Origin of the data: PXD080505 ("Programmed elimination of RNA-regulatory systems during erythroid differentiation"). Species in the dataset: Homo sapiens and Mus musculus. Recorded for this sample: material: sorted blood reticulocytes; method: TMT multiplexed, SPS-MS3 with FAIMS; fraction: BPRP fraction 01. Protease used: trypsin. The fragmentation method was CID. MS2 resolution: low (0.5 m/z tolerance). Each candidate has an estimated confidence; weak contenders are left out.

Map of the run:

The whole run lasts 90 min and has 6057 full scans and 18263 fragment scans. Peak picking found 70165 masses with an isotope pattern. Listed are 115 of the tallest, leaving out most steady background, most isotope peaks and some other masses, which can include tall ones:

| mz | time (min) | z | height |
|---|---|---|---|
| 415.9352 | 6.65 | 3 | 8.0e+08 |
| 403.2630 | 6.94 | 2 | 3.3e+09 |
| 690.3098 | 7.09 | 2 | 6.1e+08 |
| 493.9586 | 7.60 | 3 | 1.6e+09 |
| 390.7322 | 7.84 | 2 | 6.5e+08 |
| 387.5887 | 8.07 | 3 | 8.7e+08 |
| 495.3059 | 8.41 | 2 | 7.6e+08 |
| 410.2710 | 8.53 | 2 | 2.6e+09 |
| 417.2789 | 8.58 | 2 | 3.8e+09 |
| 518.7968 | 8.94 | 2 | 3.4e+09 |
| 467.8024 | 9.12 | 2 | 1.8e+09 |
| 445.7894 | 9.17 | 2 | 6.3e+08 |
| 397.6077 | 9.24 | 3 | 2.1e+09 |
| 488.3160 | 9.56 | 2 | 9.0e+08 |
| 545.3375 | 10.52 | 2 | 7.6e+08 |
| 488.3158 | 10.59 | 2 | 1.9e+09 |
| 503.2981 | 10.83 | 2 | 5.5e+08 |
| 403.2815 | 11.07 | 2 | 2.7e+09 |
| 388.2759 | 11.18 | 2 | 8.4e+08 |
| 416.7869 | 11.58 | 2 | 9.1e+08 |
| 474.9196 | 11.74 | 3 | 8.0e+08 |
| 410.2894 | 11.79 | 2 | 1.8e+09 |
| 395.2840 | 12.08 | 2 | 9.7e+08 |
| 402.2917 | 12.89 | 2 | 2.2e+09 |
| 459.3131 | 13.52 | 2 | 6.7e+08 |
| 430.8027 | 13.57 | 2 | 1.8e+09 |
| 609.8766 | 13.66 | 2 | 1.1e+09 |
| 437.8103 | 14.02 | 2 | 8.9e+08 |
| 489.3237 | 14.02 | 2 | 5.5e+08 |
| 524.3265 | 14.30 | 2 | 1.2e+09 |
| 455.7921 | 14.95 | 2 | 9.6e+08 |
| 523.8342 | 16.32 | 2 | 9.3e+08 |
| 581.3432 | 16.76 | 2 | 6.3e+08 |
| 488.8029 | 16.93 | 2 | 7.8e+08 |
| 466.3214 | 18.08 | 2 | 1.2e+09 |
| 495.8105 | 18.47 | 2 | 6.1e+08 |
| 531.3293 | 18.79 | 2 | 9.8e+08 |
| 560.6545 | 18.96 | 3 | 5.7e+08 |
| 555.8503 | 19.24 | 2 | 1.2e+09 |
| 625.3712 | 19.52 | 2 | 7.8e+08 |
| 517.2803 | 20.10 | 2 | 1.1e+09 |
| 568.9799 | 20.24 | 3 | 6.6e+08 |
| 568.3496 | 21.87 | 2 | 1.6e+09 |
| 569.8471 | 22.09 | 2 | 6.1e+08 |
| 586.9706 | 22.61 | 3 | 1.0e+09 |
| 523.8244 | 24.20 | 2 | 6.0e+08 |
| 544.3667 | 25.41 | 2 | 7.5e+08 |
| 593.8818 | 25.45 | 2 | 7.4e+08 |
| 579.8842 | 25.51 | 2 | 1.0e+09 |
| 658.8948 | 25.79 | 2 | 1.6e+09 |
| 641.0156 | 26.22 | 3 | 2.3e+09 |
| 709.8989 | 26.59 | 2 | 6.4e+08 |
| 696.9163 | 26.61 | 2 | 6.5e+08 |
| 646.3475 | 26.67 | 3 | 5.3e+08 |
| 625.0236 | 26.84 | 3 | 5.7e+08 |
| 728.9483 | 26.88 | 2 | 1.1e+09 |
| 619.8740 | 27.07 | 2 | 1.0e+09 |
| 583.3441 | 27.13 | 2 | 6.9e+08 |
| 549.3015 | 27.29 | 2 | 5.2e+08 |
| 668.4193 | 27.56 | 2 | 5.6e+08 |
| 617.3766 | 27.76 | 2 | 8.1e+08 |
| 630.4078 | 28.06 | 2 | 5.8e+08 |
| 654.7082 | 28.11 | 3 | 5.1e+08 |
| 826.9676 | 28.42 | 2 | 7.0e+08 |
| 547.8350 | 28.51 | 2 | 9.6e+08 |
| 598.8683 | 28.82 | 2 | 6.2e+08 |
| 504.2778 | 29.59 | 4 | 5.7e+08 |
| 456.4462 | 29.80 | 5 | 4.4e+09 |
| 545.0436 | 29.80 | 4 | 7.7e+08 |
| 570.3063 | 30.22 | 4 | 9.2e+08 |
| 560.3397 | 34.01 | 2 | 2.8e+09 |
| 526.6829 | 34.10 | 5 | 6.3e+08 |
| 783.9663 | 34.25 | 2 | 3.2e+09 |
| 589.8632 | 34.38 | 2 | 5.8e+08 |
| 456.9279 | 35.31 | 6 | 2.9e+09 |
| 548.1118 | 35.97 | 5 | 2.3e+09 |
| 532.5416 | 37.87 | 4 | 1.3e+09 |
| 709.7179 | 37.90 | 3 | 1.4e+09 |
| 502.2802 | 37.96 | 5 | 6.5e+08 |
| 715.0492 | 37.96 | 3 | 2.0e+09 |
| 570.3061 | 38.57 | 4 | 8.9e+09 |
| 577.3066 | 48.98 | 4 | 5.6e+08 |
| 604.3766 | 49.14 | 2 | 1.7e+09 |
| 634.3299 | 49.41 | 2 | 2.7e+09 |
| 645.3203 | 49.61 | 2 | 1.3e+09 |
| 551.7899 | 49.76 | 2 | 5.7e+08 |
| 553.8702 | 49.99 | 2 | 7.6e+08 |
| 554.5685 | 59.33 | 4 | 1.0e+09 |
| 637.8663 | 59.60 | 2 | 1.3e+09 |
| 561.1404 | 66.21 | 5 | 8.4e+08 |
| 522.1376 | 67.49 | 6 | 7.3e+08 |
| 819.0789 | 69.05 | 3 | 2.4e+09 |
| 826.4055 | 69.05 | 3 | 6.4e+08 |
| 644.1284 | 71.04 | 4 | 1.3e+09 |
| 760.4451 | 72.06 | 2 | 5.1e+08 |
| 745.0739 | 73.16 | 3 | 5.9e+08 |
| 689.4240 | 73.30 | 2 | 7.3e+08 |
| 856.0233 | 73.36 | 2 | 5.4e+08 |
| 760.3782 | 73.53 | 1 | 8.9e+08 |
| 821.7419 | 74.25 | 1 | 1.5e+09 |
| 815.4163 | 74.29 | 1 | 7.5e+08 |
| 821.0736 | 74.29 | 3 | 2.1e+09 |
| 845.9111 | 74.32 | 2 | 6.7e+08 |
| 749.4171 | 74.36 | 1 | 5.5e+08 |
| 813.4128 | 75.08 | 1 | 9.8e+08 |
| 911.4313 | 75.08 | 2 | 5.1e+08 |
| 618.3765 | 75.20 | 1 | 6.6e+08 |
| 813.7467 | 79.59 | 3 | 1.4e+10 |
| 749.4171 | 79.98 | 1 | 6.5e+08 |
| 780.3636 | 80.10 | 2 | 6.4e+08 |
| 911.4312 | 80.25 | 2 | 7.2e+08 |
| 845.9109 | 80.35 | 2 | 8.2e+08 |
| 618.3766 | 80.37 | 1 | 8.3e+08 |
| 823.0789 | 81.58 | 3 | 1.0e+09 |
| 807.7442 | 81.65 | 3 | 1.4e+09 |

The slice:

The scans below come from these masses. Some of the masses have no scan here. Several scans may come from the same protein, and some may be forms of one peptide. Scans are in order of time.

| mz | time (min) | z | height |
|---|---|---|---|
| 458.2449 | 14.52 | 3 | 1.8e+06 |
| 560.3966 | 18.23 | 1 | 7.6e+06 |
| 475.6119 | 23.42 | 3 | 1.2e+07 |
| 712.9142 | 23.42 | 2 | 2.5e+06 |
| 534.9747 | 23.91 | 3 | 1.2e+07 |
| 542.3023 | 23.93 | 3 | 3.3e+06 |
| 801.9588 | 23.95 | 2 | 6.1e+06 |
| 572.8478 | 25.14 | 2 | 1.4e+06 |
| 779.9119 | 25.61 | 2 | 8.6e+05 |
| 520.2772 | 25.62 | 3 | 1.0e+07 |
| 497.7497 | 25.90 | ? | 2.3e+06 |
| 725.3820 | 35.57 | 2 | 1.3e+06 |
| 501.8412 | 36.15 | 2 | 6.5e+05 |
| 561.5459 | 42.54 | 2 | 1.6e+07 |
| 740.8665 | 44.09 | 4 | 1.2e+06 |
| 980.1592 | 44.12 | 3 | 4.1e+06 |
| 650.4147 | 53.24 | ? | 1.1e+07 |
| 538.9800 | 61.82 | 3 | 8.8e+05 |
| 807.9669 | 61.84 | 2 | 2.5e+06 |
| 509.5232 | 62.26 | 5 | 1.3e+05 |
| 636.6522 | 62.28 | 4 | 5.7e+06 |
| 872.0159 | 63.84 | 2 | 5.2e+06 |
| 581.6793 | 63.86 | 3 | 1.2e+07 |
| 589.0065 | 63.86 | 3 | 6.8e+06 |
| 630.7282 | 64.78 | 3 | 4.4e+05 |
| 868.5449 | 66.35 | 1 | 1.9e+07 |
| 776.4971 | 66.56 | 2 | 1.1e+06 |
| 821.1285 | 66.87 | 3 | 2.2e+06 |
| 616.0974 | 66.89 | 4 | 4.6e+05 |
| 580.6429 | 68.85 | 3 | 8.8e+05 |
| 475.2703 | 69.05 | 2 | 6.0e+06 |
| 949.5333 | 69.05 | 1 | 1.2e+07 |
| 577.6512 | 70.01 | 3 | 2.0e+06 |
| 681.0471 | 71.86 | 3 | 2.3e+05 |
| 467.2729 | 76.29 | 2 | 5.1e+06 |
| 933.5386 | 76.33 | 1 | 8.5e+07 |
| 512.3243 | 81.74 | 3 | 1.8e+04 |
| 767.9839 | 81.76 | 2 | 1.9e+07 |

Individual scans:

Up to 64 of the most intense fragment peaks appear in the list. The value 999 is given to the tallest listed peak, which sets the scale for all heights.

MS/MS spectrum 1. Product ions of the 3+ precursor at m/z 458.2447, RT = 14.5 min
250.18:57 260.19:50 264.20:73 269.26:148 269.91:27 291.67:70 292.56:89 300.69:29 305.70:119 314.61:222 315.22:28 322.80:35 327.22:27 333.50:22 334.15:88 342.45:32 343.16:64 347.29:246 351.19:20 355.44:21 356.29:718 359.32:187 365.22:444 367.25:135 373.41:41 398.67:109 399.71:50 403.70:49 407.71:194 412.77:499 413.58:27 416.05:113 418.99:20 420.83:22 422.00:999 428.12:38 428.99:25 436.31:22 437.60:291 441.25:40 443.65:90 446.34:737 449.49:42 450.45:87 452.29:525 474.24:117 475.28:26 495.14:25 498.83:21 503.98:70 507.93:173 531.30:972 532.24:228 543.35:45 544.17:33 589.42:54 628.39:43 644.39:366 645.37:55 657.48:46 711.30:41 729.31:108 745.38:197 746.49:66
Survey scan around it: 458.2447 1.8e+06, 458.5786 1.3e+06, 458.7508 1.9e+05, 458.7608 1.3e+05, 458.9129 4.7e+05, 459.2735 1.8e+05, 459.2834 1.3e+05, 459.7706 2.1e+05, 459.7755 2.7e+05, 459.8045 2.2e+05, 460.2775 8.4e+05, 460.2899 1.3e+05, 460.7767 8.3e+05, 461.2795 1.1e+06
Interpretation: [TMT6plex]-HC[Carbamidomethyl]TTLGDALR (0.99)
Protein: Phospholipid-transporting ATPase IA (Atp8a1, P70704)
Peak assignments: 322.80: y6^2 | 359.32: y3 | 365.22: b4^2 | 367.25: b1 | 412.77: b5-H2O^2 | 422.00: b5^2 | 450.45: b6^2 | 452.29: precursor-H2O^3 | 474.24: y4 | 475.28: y4+i | 507.93: b7^2 | 531.30: y5 | 532.24: y5+i | 543.35: b8^2 | 628.39: b3 | 644.39: y6 | 645.37: y6+i | 729.31: b4 | 745.38: y7 | 746.49: y7+i

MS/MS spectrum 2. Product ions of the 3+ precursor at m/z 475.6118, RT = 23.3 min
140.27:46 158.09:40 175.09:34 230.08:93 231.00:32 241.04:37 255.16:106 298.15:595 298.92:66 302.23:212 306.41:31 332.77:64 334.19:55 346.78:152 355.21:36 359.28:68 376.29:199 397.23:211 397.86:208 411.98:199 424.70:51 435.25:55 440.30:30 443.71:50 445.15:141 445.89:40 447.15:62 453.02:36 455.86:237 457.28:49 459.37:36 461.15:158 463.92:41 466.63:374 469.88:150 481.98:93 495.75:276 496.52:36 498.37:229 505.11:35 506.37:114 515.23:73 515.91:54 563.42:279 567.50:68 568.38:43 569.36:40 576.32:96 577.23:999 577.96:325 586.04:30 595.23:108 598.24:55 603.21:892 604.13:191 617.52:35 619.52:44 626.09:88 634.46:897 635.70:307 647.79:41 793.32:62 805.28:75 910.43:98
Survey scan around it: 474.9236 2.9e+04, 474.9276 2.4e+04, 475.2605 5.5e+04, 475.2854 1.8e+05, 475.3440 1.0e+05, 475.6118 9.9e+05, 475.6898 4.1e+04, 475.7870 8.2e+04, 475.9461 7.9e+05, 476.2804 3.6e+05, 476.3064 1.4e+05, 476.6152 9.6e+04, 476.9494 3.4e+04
Interpretation: [TMT6plex]-ERPPLPAYPR (0.99)
Protein: Kell blood group glycoprotein homolog (Kel, Q9EQF2)
Peak assignments: 175.09: y1 | 255.16: y2-NH3 | 302.23: y5^2 | 411.98: b5^2 | 435.25: y3 | 455.86: y8^2 | 469.88: precursor-H2O^3 | 495.75: b7^2 | 498.37: b2-NH3 | 506.37: y4 | 515.23: b2 | 577.23: b8^2 | 595.23: b3-NH3 | 603.21: y5 | 604.13: y5+i | 626.09: b9^2 | 910.43: y8

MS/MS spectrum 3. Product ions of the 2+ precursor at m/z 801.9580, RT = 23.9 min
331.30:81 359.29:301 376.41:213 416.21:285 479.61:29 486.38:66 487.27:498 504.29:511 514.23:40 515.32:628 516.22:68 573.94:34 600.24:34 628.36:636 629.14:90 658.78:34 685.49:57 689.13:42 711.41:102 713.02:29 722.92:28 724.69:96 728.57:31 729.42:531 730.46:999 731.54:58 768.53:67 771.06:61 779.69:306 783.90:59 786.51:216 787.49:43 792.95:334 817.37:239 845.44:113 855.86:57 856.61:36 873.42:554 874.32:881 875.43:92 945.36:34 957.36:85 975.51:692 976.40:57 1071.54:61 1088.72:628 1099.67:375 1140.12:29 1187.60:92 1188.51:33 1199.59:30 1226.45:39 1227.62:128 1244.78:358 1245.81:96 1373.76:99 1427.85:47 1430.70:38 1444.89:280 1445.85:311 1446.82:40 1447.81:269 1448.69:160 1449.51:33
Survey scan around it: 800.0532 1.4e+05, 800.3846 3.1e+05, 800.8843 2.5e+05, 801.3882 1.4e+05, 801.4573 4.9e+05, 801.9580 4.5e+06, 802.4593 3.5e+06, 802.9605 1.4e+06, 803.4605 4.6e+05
Interpretation: [TMT6plex]-EGVLTGSPEQK[TMT6plex] (0.99)
Protein: Stalled ribosome sensor GCN1 (Gcn1, E9PVA8)
Peak assignments: 331.30: a1 | 359.29: b1 | 376.41: y1 | 416.21: b2 | 486.38: y2-H2O | 487.27: a3 | 504.29: y2 | 515.32: b3 | 516.22: b3+i | 600.24: a4 | 628.36: b4 | 711.41: b5-H2O | 729.42: b5 | 730.46: y4 | 731.54: y4+i | 768.53: b6-H2O | 786.51: b6 | 787.49: b6+i | 792.95: precursor-H2O^2 | 817.37: y5 | 845.44: a7 | 873.42: b7 | 874.32: y6 | 875.43: y6+i | 957.36: y7-H2O | 975.51: y7 | 976.40: y7+i | 1088.72: y8 | 1099.67: b9 | 1187.60: y9 | 1188.51: y9+i | 1199.59: a10 | 1227.62: b10 | 1244.78: y10 | 1245.81: y10+i

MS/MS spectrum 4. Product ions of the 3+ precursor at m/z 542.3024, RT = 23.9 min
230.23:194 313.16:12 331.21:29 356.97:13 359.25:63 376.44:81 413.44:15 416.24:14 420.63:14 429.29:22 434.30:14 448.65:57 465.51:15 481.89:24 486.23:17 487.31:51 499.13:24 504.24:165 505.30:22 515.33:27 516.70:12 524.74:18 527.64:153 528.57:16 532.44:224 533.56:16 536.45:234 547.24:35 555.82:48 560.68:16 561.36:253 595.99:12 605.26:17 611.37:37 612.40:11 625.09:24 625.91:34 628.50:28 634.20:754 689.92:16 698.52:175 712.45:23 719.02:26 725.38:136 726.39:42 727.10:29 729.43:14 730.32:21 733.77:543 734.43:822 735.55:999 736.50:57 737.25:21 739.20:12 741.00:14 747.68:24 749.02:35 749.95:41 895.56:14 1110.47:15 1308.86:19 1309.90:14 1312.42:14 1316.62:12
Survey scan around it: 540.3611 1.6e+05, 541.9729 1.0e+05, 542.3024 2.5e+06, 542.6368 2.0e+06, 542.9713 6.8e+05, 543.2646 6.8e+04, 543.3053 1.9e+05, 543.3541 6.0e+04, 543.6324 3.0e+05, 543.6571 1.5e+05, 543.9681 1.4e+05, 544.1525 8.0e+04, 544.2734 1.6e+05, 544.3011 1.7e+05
Interpretation: no peptide assigned

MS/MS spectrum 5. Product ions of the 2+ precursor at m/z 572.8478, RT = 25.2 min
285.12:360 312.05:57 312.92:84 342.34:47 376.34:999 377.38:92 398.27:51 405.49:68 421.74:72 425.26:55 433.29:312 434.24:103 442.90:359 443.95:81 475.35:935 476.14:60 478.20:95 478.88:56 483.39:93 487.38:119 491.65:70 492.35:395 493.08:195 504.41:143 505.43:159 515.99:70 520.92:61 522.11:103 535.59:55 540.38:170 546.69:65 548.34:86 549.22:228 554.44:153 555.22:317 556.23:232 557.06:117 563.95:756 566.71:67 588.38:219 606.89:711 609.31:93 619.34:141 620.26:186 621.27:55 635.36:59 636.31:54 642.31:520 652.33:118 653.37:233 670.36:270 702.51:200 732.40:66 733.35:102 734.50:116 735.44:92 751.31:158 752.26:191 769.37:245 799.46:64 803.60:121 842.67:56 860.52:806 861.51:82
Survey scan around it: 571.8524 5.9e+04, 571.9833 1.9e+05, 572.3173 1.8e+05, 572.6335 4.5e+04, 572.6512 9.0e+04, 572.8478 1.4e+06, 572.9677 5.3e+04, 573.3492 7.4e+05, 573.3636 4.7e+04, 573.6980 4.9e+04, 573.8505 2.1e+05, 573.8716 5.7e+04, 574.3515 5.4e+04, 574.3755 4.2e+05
Interpretation: NGIGTNLVK[TMT6plex] (0.99)
Protein: N-alpha-acetyltransferase 30 (Naa30, Q8CES0)
Peak assignments: 285.12: b3 | 376.34: y1 | 377.38: y1+i | 425.26: b5-H2O | 475.35: y2 | 487.38: y7^2 | 515.99: y8^2 | 563.95: precursor-H2O^2 | 588.38: y3 | 652.33: b7-H2O | 653.37: b7-NH3 | 670.36: b7 | 702.51: y4 | 751.31: b8-H2O | 769.37: b8 | 803.60: y5 | 860.52: y6 | 861.51: y6+i

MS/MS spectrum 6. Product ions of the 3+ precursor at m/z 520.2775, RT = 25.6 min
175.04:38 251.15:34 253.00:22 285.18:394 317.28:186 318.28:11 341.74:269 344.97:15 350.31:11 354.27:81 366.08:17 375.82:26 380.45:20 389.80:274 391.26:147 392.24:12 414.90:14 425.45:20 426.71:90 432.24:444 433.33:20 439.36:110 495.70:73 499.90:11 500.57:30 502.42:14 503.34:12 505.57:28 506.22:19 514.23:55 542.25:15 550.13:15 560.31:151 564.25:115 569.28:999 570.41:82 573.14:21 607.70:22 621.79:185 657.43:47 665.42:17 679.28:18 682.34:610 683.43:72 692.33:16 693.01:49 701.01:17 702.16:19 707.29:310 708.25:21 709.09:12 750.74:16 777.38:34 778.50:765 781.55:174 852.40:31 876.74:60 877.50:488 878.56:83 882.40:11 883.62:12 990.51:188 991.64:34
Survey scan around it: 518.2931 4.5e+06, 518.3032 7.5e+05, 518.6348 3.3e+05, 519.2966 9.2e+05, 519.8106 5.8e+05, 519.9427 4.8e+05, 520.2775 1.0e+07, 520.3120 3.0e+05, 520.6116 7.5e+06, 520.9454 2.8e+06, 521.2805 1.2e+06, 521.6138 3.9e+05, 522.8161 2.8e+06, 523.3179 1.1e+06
Interpretation: [TMT6plex]-DGTGFAVIHDAAR (0.99)
Protein: Cyclin-dependent kinase 4 inhibitor C (Cdkn2c, Q60772)
Peak assignments: 175.04: y1 | 285.18: y8^3 or y5^2 | 317.28: y3 | 341.74: y6^2 | 354.27: b5^2 | 389.80: b6^2 | 391.26: y7^2 | 426.71: y8^2 | 432.24: y4 | 433.33: y4+i | 439.36: b7^2 | 495.70: b8^2 | 500.57: y9^2 | 560.31: b4 | 564.25: b9^2 | 569.28: y5 | 570.41: y5+i | 607.70: y12^2 | 621.79: b10^2 | 657.43: b11^2 | 682.34: y6 | 683.43: y6+i | 693.01: b12^2 | 707.29: b5 | 708.25: b5+i | 778.50: b6 | 781.55: y7 | 852.40: y8 | 877.50: b7 | 878.56: b7+i | 990.51: b8 | 991.64: b8+i

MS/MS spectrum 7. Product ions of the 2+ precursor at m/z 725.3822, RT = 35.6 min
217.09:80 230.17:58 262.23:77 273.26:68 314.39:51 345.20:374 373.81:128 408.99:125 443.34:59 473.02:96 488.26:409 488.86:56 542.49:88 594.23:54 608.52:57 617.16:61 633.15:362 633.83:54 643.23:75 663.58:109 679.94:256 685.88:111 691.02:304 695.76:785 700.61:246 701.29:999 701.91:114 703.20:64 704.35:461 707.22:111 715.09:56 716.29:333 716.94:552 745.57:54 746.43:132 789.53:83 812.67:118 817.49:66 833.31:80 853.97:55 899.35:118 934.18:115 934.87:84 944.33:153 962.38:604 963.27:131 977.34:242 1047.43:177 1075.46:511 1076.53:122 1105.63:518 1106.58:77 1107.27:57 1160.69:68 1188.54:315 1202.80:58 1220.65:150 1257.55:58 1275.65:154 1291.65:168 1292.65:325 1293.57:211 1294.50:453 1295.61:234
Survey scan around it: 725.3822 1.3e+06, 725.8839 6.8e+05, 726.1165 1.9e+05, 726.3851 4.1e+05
Interpretation: [TMT6plex]-DQC[Carbamidomethyl]ISELISR (0.99)
Protein: RB1-inducible coiled-coil protein 1 (Rb1cc1, Q9ESK9)
Peak assignments: 262.23: y2 | 345.20: b1 | 488.26: y4 | 617.16: y5 | 633.15: b3 | 704.35: y6 | 716.29: precursor-H2O^2 | 746.43: b4 | 817.49: y7 | 833.31: b5 | 944.33: b6-H2O | 962.38: b6 | 963.27: b6+i | 977.34: y8 | 1075.46: b7 | 1076.53: b7+i | 1105.63: y9 | 1106.58: y9+i | 1188.54: b8 | 1257.55: b9-H2O | 1275.65: b9

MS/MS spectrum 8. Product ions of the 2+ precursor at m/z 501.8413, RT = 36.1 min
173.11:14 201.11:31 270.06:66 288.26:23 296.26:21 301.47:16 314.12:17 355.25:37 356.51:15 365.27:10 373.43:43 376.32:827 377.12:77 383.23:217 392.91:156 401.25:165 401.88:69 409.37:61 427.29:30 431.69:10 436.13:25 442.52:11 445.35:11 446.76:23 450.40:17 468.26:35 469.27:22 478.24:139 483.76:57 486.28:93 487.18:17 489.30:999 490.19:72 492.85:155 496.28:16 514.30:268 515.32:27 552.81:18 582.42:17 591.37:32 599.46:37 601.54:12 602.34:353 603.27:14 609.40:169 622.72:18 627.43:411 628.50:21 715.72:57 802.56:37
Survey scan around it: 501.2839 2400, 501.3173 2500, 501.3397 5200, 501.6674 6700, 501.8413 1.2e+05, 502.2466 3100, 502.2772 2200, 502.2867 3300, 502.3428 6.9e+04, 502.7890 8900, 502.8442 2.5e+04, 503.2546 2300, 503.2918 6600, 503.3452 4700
Interpretation: LSSLLIK[TMT6plex] (0.95)
Protein: Stalled ribosome sensor GCN1 (Gcn1, E9PVA8) (or a close relative)
Peak assignments: 201.11: b2 | 270.06: b3-H2O | 288.26: b3 | 376.32: y1 | 377.12: y1+i | 383.23: b4-H2O | 392.91: y5-H2O^2 | 401.25: b4 | 401.88: y5^2 | 486.28: a5 | 489.30: y2 | 490.19: y2+i | 492.85: precursor-H2O^2 | 514.30: b5 | 515.32: b5+i | 599.46: a6 | 602.34: y3 | 603.27: y3+i | 609.40: b6-H2O | 627.43: b6 | 628.50: b6+i | 802.56: y5

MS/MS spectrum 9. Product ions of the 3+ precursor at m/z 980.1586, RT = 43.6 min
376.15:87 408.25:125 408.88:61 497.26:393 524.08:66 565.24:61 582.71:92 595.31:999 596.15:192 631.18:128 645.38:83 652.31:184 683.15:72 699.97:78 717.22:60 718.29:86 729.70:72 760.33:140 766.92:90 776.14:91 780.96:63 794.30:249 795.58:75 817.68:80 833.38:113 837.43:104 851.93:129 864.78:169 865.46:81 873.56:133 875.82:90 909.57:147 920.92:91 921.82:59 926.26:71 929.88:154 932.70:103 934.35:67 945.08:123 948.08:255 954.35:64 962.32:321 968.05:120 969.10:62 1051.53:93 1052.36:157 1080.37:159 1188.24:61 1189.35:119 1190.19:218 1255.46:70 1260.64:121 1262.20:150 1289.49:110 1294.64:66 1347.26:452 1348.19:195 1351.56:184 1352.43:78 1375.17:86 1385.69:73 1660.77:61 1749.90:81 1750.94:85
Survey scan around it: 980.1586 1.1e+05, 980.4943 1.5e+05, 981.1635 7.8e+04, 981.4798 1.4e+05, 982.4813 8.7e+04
Interpretation: [TMT6plex]-IK[TMT6plex]DC[Carbamidomethyl]VDAPTEGTLNENASFGDAR (0.99)
Protein: Large neutral amino acids transporter small subunit 3 (Slc43a1, Q8BSM7)
Peak assignments: 408.25: b3^2 | 565.24: y5 | 595.31: b6^2 | 631.18: b7^2 | 652.31: y6 | 794.30: b10^2 | 837.43: y8 | 873.56: b12^2 | 875.82: y17^2 | 920.92: b13-H2O^2 | 929.88: b13^2 | 932.70: y18^2 | 1051.53: b15^2 | 1080.37: y10 | 1260.64: b7 | 1289.49: b20^2 or y22-H2O^2 | 1294.64: y12 | 1347.26: b21^2 | 1351.56: y13 | 1352.43: y13+i | 1660.77: y16-H2O | 1749.90: y17 | 1750.94: y17+i

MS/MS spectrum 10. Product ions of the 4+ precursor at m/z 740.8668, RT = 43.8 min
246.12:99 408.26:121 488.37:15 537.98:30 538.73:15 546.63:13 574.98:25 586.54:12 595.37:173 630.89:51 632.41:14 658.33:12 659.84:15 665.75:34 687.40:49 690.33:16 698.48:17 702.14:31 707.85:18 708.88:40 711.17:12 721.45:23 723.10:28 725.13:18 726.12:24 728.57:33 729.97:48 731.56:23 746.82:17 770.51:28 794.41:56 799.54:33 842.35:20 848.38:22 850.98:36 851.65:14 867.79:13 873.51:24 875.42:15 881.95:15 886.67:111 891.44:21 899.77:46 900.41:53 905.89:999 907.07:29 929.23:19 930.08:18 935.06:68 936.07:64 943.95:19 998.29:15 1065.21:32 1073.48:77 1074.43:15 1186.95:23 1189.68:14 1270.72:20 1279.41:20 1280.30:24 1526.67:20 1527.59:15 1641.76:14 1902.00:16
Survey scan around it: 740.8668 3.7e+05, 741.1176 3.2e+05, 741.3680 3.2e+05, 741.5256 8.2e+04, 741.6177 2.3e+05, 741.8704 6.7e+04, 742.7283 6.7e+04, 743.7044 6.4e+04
Relative to scan 9, this peptide measures about 21.98 Da heavier. Shared peaks include that scan's b3^2, b6^2, b7^2 and b10^2. Moved by the same mass, divided by the ion's charge: scan 9's y17^2 to 886.67.
Interpretation: [TMT6plex]-IK[TMT6plex]DC[Carbamidomethyl]VDAPTEGTLNENASFGDAR with a sodium ion in place of a proton (+21.982 Da) (unlocalised) (0.90)
Protein: Large neutral amino acids transporter small subunit 3 (Slc43a1, Q8BSM7)
Peak assignments: 246.12: y2 | 408.26: b3^2 | 537.98: b5^2 | 595.37: b6^2 | 630.89: b7^2 | 687.40: y13^2 | 729.97: b9^2 | 794.41: b10^2 | 850.98: y16^2 | 886.67: y17^2 | 905.89: b21^3 | 935.06: y18-H2O^2 | 1073.48: y20^2

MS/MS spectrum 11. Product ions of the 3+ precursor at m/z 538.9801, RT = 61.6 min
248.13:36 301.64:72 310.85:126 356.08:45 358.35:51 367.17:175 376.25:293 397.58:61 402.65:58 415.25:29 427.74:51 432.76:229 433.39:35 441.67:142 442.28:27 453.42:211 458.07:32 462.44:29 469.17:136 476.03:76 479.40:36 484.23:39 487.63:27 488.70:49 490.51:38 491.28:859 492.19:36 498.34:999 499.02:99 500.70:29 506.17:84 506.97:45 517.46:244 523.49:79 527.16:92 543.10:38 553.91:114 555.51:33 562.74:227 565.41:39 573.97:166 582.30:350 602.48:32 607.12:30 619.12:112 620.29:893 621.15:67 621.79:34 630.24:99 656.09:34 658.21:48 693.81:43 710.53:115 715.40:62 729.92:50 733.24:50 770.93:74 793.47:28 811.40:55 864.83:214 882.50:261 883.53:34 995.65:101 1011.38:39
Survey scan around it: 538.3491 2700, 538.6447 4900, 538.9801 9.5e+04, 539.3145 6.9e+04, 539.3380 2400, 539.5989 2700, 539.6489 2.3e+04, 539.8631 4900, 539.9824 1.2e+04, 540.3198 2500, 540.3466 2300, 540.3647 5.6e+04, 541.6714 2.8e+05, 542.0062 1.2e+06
Interpretation: NLQLLGATAIEDK[TMT6plex] (0.99)
Protein: Phospholipid-transporting ATPase IA (Atp8a1, P70704) (or a close relative)
Peak assignments: 310.85: y3^2 | 356.08: b3 | 367.17: y4^2 | 376.25: y1 | 432.76: b9-H2O^2 | 441.67: b9^2 | 453.42: y6^2 | 469.17: b4 | 491.28: y2 | 492.19: y2+i | 498.34: b10^2 | 517.46: y8^2 | 553.91: b11-H2O^2 | 562.74: b11^2 | 573.97: y9^2 | 582.30: b5 | 620.29: y3 | 621.15: y3+i | 630.24: y10^2 | 710.53: b7 | 715.40: y4-H2O | 793.47: b8-H2O | 811.40: b8 | 882.50: b9 | 883.53: b9+i | 995.65: b10

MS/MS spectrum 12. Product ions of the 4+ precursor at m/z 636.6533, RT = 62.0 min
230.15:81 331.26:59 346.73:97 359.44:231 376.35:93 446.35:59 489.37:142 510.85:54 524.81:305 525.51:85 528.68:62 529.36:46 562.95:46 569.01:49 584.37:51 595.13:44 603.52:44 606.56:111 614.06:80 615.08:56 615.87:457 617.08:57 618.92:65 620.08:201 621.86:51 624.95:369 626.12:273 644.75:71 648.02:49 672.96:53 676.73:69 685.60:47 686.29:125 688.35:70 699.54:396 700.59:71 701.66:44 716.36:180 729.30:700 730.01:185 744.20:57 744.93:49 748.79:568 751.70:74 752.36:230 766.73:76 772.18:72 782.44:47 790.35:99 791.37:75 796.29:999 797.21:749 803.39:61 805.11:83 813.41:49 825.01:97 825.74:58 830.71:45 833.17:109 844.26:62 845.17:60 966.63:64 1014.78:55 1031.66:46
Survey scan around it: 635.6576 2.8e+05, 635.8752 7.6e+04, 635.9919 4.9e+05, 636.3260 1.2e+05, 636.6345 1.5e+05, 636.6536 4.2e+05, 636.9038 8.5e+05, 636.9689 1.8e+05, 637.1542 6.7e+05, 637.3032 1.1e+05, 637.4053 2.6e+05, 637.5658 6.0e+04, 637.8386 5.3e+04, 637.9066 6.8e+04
Interpretation: [TMT6plex]-EPRPPLEPQTIK[TMT6plex]PILK[TMT6plex] (0.95)
Protein: Stalled ribosome sensor GCN1 (Gcn1, E9PVA8)
Peak assignments: 331.26: a1 | 359.44: b1 or y1-NH3 | 376.35: y1 | 489.37: y2 | 524.81: b7^2 | 615.87: b12^3 | 699.54: y4 | 700.59: y4+i | 729.30: y15^3 | 748.79: y9^2 | 966.63: y13^2 | 1031.66: b7-NH3

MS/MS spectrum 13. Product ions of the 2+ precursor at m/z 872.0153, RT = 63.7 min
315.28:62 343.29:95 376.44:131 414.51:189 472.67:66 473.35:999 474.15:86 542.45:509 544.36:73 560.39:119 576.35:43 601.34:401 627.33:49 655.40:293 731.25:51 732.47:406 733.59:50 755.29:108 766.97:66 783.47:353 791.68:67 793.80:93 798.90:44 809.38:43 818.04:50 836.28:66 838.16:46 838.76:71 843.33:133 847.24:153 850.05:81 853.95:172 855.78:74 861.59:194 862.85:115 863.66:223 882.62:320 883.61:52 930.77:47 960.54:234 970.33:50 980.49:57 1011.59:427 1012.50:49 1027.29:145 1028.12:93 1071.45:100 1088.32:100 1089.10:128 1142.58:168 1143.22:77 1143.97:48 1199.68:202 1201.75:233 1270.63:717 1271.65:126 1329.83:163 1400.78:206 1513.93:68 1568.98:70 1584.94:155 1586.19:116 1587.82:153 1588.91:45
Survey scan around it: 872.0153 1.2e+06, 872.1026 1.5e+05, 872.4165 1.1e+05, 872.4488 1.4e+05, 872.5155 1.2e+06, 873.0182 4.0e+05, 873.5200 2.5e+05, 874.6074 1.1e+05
Interpretation: [TMT6plex]-LAQLQVEMGAPK[TMT6plex] (0.99)
Protein: Kell blood group glycoprotein homolog (Kel, Q9EQF2)
Peak assignments: 315.28: a1 | 343.29: b1 | 376.44: y1 | 414.51: b2 | 473.35: y2 | 542.45: b3 | 544.36: y3 | 601.34: y4 | 655.40: b4 | 732.47: y5 | 733.59: y5+i | 783.47: b5 | 861.59: y6 | 862.85: precursor-H2O^2 | 882.62: b6 | 883.61: b6+i | 960.54: y7 | 1011.59: b7 | 1012.50: b7+i | 1142.58: b8 | 1199.68: b9 | 1201.75: y9 | 1270.63: b10 | 1271.65: b10+i | 1329.83: y10 | 1400.78: y11

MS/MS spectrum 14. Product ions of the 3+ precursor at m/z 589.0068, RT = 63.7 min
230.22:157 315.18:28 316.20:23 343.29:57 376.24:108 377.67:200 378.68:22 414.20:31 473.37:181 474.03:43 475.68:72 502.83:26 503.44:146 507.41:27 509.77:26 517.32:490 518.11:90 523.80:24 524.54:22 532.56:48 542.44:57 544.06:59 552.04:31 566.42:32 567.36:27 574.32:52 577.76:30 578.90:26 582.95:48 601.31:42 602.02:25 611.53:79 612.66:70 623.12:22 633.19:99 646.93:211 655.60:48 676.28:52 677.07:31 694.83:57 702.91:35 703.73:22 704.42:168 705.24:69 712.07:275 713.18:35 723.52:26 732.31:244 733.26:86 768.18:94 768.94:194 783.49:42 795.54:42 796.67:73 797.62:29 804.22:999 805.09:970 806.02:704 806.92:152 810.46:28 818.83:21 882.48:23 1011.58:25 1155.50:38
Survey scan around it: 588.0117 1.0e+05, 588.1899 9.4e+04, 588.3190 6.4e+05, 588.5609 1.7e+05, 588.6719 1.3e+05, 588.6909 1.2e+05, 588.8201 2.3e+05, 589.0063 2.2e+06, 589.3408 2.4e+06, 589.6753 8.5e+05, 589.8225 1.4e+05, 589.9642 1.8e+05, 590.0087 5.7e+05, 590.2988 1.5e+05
Interpretation: [TMT6plex]-LAQLQVEMGAPK[TMT6plex] with a sodium ion in place of a proton (+21.982 Da) (unlocalised) (0.40)
Protein: Kell blood group glycoprotein homolog (Kel, Q9EQF2), if the peptide is right
Peak assignments: 315.18: a1 | 343.29: b1 | 376.24: y1 | 414.20: b2 | 473.37: y2 | 517.32: b7^2 | 542.44: b3 | 601.31: y4 | 646.93: b10^2 | 676.28: y10^2 | 712.07: y11^2 | 732.31: y5 | 733.26: y5+i | 783.49: b5 | 882.48: b6

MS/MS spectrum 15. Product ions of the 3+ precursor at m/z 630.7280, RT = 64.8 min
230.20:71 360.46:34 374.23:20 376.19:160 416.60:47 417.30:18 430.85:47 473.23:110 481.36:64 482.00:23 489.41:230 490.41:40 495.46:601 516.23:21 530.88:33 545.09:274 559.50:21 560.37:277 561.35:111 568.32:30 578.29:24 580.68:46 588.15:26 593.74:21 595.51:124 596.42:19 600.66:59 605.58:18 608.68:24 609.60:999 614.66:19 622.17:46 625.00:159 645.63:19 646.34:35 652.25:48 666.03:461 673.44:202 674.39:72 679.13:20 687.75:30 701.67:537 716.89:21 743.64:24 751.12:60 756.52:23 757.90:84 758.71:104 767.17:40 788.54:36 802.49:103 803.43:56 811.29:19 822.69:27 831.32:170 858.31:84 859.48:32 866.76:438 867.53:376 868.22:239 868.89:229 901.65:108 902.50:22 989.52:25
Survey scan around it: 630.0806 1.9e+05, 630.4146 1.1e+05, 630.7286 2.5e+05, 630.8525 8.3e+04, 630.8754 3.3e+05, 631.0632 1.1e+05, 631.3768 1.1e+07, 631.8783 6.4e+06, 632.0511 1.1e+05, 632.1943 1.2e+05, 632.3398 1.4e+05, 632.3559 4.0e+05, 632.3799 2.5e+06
Interpretation: [TMT6plex]-C[Carbamidomethyl]K[TMT6plex]LEVELALK[TMT6plex] (0.99)
Protein: RB1-inducible coiled-coil protein 1 (Rb1cc1, Q9ESK9)
Peak assignments: 374.23: b2^2 | 376.19: y1 | 430.85: b3^2 | 489.41: y2 | 490.41: y2+i | 495.46: b4^2 | 545.09: b5^2 | 560.37: y3 | 561.35: y3+i | 609.60: b6^2 | 625.00: precursor-H2O^3 | 666.03: b7^2 | 673.44: y4 | 674.39: y4+i | 701.67: b8^2 | 751.12: y9^2 | 757.90: b9^2 | 802.49: y5 | 803.43: y5+i | 901.65: y6 | 902.50: y6+i | 989.52: b4

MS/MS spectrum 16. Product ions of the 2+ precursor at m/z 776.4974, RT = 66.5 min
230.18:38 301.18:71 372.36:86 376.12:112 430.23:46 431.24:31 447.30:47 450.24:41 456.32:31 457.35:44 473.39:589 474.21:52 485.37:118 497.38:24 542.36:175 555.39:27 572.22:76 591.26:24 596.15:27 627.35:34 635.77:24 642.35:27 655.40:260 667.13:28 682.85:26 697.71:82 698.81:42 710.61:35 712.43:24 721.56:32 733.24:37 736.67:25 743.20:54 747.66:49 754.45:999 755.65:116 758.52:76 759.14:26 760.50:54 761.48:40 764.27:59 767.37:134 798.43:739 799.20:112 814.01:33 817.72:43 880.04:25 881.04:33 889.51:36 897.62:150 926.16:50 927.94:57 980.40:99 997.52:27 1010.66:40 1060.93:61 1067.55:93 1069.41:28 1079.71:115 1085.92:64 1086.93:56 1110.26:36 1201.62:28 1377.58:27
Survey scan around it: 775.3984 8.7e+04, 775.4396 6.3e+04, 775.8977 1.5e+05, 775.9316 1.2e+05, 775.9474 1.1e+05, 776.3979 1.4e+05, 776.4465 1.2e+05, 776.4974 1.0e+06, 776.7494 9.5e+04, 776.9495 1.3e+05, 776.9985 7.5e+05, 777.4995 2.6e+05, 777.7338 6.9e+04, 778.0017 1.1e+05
Interpretation: [TMT6plex]-AAIGLVPEVPK[TMT6plex] (0.99)
Protein: VPS35 endosomal protein-sorting factor-like (Vps35l, Q8BWQ6)
Peak assignments: 301.18: b1 | 372.36: b2 | 376.12: y1 | 456.32: y2-NH3 | 457.35: a3 | 473.39: y2 | 474.21: y2+i | 485.37: b3 | 542.36: b4 | 555.39: y3-NH3 | 572.22: y3 | 655.40: b5 | 754.45: b6 | 755.65: b6+i | 767.37: precursor-H2O^2 | 798.43: y5 | 897.62: y6 | 980.40: b8 | 1010.66: y7 | 1067.55: y8 | 1079.71: b9

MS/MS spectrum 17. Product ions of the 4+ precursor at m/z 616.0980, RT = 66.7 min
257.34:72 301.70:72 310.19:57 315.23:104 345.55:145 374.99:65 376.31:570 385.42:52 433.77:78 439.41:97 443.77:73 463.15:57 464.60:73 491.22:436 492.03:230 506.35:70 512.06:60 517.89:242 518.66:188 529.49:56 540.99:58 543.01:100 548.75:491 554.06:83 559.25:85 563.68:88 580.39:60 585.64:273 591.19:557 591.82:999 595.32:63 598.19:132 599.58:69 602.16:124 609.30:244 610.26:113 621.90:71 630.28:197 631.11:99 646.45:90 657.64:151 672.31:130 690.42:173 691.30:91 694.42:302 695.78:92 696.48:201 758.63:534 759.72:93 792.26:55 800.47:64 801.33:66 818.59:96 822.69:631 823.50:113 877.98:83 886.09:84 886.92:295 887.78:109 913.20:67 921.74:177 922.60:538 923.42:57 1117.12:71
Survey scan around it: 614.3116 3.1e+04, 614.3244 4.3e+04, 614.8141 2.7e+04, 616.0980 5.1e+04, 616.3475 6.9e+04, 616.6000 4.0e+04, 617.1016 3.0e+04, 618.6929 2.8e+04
Interpretation: [TMT6plex]-LFQFLRPQQQQQAQDK[TMT6plex] (0.99)
Protein: Kell blood group glycoprotein homolog (Kel, Q9EQF2)
Peak assignments: 315.23: a1 | 376.31: y1 | 491.22: y2 | 517.89: b6^2 | 602.16: y8^2 | 630.28: b8^2 | 672.31: y4-H2O | 690.42: y4 | 691.30: y4+i | 694.42: b9^2 | 758.63: b10^2 | 800.47: y5-H2O | 818.59: y5 | 822.69: b11^2 | 886.92: b12^2 | 913.20: b13-H2O^2 | 922.60: y13^2

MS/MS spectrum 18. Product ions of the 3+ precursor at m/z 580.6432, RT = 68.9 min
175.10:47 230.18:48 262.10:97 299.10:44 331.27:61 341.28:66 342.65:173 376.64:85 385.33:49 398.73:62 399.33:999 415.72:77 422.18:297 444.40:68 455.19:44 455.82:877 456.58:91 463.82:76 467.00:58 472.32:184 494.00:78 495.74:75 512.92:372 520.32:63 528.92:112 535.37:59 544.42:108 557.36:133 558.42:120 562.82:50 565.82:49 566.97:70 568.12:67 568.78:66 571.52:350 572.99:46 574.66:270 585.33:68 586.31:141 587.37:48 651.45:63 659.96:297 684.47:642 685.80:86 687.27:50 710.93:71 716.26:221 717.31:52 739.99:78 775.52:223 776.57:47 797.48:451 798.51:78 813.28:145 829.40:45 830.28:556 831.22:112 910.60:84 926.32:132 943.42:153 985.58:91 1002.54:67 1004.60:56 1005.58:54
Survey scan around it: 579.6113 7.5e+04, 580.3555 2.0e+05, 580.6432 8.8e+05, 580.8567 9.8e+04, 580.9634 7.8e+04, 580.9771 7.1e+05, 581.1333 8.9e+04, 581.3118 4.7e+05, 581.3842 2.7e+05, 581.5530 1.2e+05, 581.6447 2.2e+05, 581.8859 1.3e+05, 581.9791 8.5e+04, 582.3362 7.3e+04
Interpretation: [TMT6plex]-QAAAIILNMYC[Carbamidomethyl]SR (0.99)
Protein: Stalled ribosome sensor GCN1 (Gcn1, E9PVA8)
Peak assignments: 175.10: y1 | 262.10: y2 | 399.33: b6^2 | 415.72: y6^2 | 422.18: y3 | 455.82: b7^2 | 472.32: a3 or y7^2 | 512.92: b8^2 | 528.92: y8^2 | 571.52: b4 | 574.66: precursor-H2O^3 | 659.96: b10^2 | 684.47: b5 | 716.26: y5 | 717.31: y5+i | 739.99: b11^2 | 797.48: b6 | 798.51: b6+i | 813.28: y6-NH3 | 830.28: y6 | 831.22: y6+i | 910.60: b7 | 943.42: y7

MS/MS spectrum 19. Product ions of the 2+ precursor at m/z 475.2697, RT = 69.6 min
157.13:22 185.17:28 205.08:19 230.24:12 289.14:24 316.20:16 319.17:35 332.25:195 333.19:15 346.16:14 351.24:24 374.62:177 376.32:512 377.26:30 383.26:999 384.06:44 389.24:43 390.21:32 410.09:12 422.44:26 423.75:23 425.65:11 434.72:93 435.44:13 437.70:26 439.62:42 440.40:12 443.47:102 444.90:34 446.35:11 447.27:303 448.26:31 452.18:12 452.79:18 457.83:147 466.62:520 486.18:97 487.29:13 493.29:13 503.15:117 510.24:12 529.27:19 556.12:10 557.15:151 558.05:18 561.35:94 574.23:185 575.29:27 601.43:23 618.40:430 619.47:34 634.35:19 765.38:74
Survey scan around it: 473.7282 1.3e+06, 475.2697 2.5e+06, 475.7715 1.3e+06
Interpretation: M[Oxidation]LAGNAK[TMT6plex] (0.95)
Protein: Phosphatidylcholine translocator ABCB4 (Abcb4, P21440)
Peak assignments: 332.25: b3 | 376.32: y1 | 377.26: y1+i | 389.24: b4 | 447.27: y2 | 448.26: y2+i | 466.62: precursor-H2O^2 | 486.18: b5-NH3 | 487.29: b5-NH3+i | 503.15: b5 | 557.15: b6-NH3 | 558.05: b6-NH3+i | 561.35: y3 | 574.23: b6 | 575.29: b6+i | 601.43: y4-NH3 | 618.40: y4 | 619.47: y4+i

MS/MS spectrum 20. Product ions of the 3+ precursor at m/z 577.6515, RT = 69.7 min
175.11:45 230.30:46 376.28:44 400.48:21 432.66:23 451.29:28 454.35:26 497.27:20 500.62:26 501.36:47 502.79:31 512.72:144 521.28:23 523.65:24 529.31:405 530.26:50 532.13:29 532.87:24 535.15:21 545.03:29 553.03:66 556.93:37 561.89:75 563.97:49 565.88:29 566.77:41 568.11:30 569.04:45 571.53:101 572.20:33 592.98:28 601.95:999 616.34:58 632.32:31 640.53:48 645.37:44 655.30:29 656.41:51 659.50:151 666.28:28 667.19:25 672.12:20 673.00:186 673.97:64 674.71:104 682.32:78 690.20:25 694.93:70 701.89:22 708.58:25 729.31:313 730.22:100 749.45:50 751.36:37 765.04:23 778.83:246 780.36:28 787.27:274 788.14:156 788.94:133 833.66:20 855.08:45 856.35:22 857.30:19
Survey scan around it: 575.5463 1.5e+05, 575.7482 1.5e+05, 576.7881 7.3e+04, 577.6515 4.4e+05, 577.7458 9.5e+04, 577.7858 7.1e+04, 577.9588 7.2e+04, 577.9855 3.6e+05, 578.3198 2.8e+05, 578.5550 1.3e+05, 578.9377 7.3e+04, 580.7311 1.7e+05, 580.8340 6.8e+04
Interpretation: no reliable match

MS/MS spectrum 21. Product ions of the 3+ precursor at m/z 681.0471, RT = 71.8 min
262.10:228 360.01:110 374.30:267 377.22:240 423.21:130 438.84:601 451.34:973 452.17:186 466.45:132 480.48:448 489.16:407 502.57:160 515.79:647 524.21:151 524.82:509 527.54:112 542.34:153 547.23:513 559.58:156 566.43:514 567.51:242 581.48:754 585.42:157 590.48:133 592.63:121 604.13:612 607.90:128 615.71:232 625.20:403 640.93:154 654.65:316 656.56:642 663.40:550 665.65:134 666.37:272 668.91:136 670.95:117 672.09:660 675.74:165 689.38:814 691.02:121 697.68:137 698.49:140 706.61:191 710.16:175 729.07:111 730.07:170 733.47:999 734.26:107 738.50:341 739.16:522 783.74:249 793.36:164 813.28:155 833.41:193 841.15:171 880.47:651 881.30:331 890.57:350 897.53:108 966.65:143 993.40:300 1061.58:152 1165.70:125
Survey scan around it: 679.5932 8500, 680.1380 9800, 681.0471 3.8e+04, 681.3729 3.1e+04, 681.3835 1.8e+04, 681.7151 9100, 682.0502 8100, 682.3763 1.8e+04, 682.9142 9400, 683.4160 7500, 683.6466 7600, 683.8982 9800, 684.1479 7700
Interpretation: [TMT6plex]-LLGPHETALFSVAVDSR (0.99)
Protein: Guanine nucleotide-exchange factor SEC12 (Preb, Q9WUQ2)
Peak assignments: 262.10: y2 | 374.30: b5^2 | 377.22: y3 | 438.84: b6^2 | 524.82: b8^2 | 547.23: y5 | 581.48: b9^2 | 654.65: b10^2 | 698.49: b11^2 | 733.47: y7 | 739.16: b12-H2O^2 | 783.74: b13^2 | 793.36: y15^2 | 833.41: b14^2 | 880.47: y8 | 881.30: y8+i | 890.57: b15^2 | 993.40: y9 | 1165.70: y11

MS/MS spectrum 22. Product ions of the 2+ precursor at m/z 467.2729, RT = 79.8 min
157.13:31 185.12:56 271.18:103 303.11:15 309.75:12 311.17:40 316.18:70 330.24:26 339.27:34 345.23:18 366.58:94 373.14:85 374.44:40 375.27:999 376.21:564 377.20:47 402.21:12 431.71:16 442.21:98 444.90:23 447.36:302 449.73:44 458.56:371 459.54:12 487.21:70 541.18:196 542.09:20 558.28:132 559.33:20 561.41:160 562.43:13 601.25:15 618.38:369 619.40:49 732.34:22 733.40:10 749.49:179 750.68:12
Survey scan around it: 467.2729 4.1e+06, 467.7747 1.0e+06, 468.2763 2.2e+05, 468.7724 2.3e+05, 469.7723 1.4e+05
Against scan 19, the neutral mass is about 15.99 Da lighter. Recurring here: scan 19's y2, y3 and y4. Moved by the same mass: scan 19's b3 to 316.18, b4 to 373.14, b5 to 487.21, b6 to 558.28.
Interpretation: MLAGNAK[TMT6plex] (0.99)
Protein: Phosphatidylcholine translocator ABCB4 (Abcb4, P21440)
Peak assignments: 316.18: b3 | 373.14: b4 | 447.36: y2 | 458.56: precursor-H2O^2 | 487.21: b5 | 541.18: b6-NH3 | 542.09: b6-NH3+i | 558.28: b6 | 559.33: b6+i | 561.41: y3 | 562.43: y3+i | 618.38: y4 | 619.40: y4+i

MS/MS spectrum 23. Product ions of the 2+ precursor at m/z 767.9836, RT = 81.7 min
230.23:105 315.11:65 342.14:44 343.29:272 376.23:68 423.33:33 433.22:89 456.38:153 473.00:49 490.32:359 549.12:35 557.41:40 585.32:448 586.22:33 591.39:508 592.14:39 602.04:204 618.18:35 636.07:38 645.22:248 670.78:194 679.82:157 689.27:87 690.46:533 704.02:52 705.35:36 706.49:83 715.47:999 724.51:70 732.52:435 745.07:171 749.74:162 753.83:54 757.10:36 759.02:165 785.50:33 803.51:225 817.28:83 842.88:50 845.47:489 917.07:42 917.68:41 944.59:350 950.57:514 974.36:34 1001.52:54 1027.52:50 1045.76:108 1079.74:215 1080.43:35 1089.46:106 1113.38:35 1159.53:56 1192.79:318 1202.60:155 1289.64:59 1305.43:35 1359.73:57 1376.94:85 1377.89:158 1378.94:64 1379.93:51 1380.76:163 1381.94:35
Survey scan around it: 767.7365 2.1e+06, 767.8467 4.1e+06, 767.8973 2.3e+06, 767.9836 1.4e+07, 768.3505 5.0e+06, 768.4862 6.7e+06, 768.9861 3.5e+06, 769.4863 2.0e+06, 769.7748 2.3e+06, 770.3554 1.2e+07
Interpretation: [TMT6plex]-ILEFIVTGGK[TMT6plex] (0.99)
Protein: Large neutral amino acids transporter small subunit 3 (Slc43a1, Q8BSM7)
Peak assignments: 343.29: b1 | 376.23: y1 | 433.22: y2 | 456.38: b2 | 490.32: y3 | 557.41: a3 | 585.32: b3 | 586.22: b3+i | 591.39: y4 | 690.46: y5 | 732.52: b4 | 759.02: precursor-H2O^2 | 785.50: y6-H2O | 803.51: y6 | 845.47: b5 | 944.59: b6 | 950.57: y7 | 1045.76: b7 | 1079.74: y8 | 1192.79: y9

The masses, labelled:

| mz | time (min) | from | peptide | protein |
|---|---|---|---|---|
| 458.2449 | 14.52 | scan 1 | [TMT6plex]-HC[Carbamidomethyl]TTLGDALR | Atp8a1 |
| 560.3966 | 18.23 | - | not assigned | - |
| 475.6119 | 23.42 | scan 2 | [TMT6plex]-ERPPLPAYPR | Kel |
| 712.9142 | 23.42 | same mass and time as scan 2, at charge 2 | [TMT6plex]-ERPPLPAYPR | Kel |
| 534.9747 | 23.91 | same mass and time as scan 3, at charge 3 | [TMT6plex]-EGVLTGSPEQK[TMT6plex] | Gcn1 |
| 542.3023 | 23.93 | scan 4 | not assigned | - |
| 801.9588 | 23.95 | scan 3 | [TMT6plex]-EGVLTGSPEQK[TMT6plex] | Gcn1 |
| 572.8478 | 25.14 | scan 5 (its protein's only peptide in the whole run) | NGIGTNLVK[TMT6plex] | Naa30 (rests on one peptide) |
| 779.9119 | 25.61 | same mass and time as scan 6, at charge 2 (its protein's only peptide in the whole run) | [TMT6plex]-DGTGFAVIHDAAR | Cdkn2c (rests on one peptide) |
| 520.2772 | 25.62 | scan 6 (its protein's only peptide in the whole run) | [TMT6plex]-DGTGFAVIHDAAR | Cdkn2c (rests on one peptide) |
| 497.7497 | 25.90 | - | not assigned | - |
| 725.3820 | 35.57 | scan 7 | [TMT6plex]-DQC[Carbamidomethyl]ISELISR | Rb1cc1 |
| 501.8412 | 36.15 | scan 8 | LSSLLIK[TMT6plex] | Gcn1 (or a close relative) |
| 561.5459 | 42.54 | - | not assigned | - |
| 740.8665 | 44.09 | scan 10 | [TMT6plex]-IK[TMT6plex]DC[Carbamidomethyl]VDAPTEGTLNENASFGDAR plus a sodium ion in place of a proton (+21.982 Da), site not determined | Slc43a1 |
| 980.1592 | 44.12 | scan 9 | [TMT6plex]-IK[TMT6plex]DC[Carbamidomethyl]VDAPTEGTLNENASFGDAR | Slc43a1 |
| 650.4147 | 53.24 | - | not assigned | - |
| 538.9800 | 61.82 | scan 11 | NLQLLGATAIEDK[TMT6plex] | Atp8a1 (or a close relative) |
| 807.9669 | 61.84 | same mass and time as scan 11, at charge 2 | NLQLLGATAIEDK[TMT6plex] | Atp8a1 (or a close relative) |
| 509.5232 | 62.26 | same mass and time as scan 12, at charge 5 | [TMT6plex]-EPRPPLEPQTIK[TMT6plex]PILK[TMT6plex] | Gcn1 |
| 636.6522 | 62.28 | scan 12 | [TMT6plex]-EPRPPLEPQTIK[TMT6plex]PILK[TMT6plex] | Gcn1 |
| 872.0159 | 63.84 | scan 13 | [TMT6plex]-LAQLQVEMGAPK[TMT6plex] | Kel |
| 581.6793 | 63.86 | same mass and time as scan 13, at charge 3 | [TMT6plex]-LAQLQVEMGAPK[TMT6plex] | Kel |
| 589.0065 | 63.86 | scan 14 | [TMT6plex]-LAQLQVEMGAPK[TMT6plex], carrying a sodium ion in place of a proton (+21.982 Da) at an undetermined site (only a guess) | Kel, if the peptide is right |
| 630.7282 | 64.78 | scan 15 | [TMT6plex]-C[Carbamidomethyl]K[TMT6plex]LEVELALK[TMT6plex] | Rb1cc1 |
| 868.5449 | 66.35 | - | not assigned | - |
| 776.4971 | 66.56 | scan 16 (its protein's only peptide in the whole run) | [TMT6plex]-AAIGLVPEVPK[TMT6plex] | Vps35l (rests on one peptide) |
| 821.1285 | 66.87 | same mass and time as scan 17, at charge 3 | [TMT6plex]-LFQFLRPQQQQQAQDK[TMT6plex] | Kel |
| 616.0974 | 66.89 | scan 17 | [TMT6plex]-LFQFLRPQQQQQAQDK[TMT6plex] | Kel |
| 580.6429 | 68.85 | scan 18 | [TMT6plex]-QAAAIILNMYC[Carbamidomethyl]SR | Gcn1 |
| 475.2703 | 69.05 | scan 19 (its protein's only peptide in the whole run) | M[Oxidation]LAGNAK[TMT6plex] | Abcb4 (rests on one peptide) |
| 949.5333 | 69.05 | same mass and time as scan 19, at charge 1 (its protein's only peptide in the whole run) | M[Oxidation]LAGNAK[TMT6plex] | Abcb4 (rests on one peptide) |
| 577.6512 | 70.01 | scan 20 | not assigned | - |
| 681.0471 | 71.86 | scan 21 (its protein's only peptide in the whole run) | [TMT6plex]-LLGPHETALFSVAVDSR | Preb (rests on one peptide) |
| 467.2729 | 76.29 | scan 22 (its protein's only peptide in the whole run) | MLAGNAK[TMT6plex] | Abcb4 (rests on one peptide) |
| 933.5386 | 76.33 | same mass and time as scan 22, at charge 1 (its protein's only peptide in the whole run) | MLAGNAK[TMT6plex] | Abcb4 (rests on one peptide) |
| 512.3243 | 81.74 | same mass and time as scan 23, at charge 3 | [TMT6plex]-ILEFIVTGGK[TMT6plex] | Slc43a1 |
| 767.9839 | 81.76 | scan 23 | [TMT6plex]-ILEFIVTGGK[TMT6plex] | Slc43a1 |

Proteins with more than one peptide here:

- Scans 1 and 11: 2 peptides of Phospholipid-transporting ATPase IA (Atp8a1, P70704). These scans cover residues 650-662 and 726-735 of its 1164 residues. 1 of the peptides could also come from a close relative.
- Scans 2, 13 and 17: 3 peptides of Kell blood group glycoprotein homolog (Kel, Q9EQF2). These scans cover residues 263-278, 378-387 and 453-464 of its 713 residues. Scan 14 may belong here too.
- Scans 3, 8, 12 and 18: 4 peptides of Stalled ribosome sensor GCN1 (Gcn1, E9PVA8). These scans cover residues 2169-2181, 2270-2280, 2551-2557 and 2580-2595 of its 2671 residues. 1 of the peptides could also come from a close relative.
- Scans 7 and 15: 2 peptides of RB1-inducible coiled-coil protein 1 (Rb1cc1, Q9ESK9). These scans cover residues 1054-1063 and 1130-1139 of its 1588 residues.
- Scans 9, 10 and 23: 2 peptides of Large neutral amino acids transporter small subunit 3 (Slc43a1, Q8BSM7). These scans cover residues 328-337 and 381-403 of its 564 residues.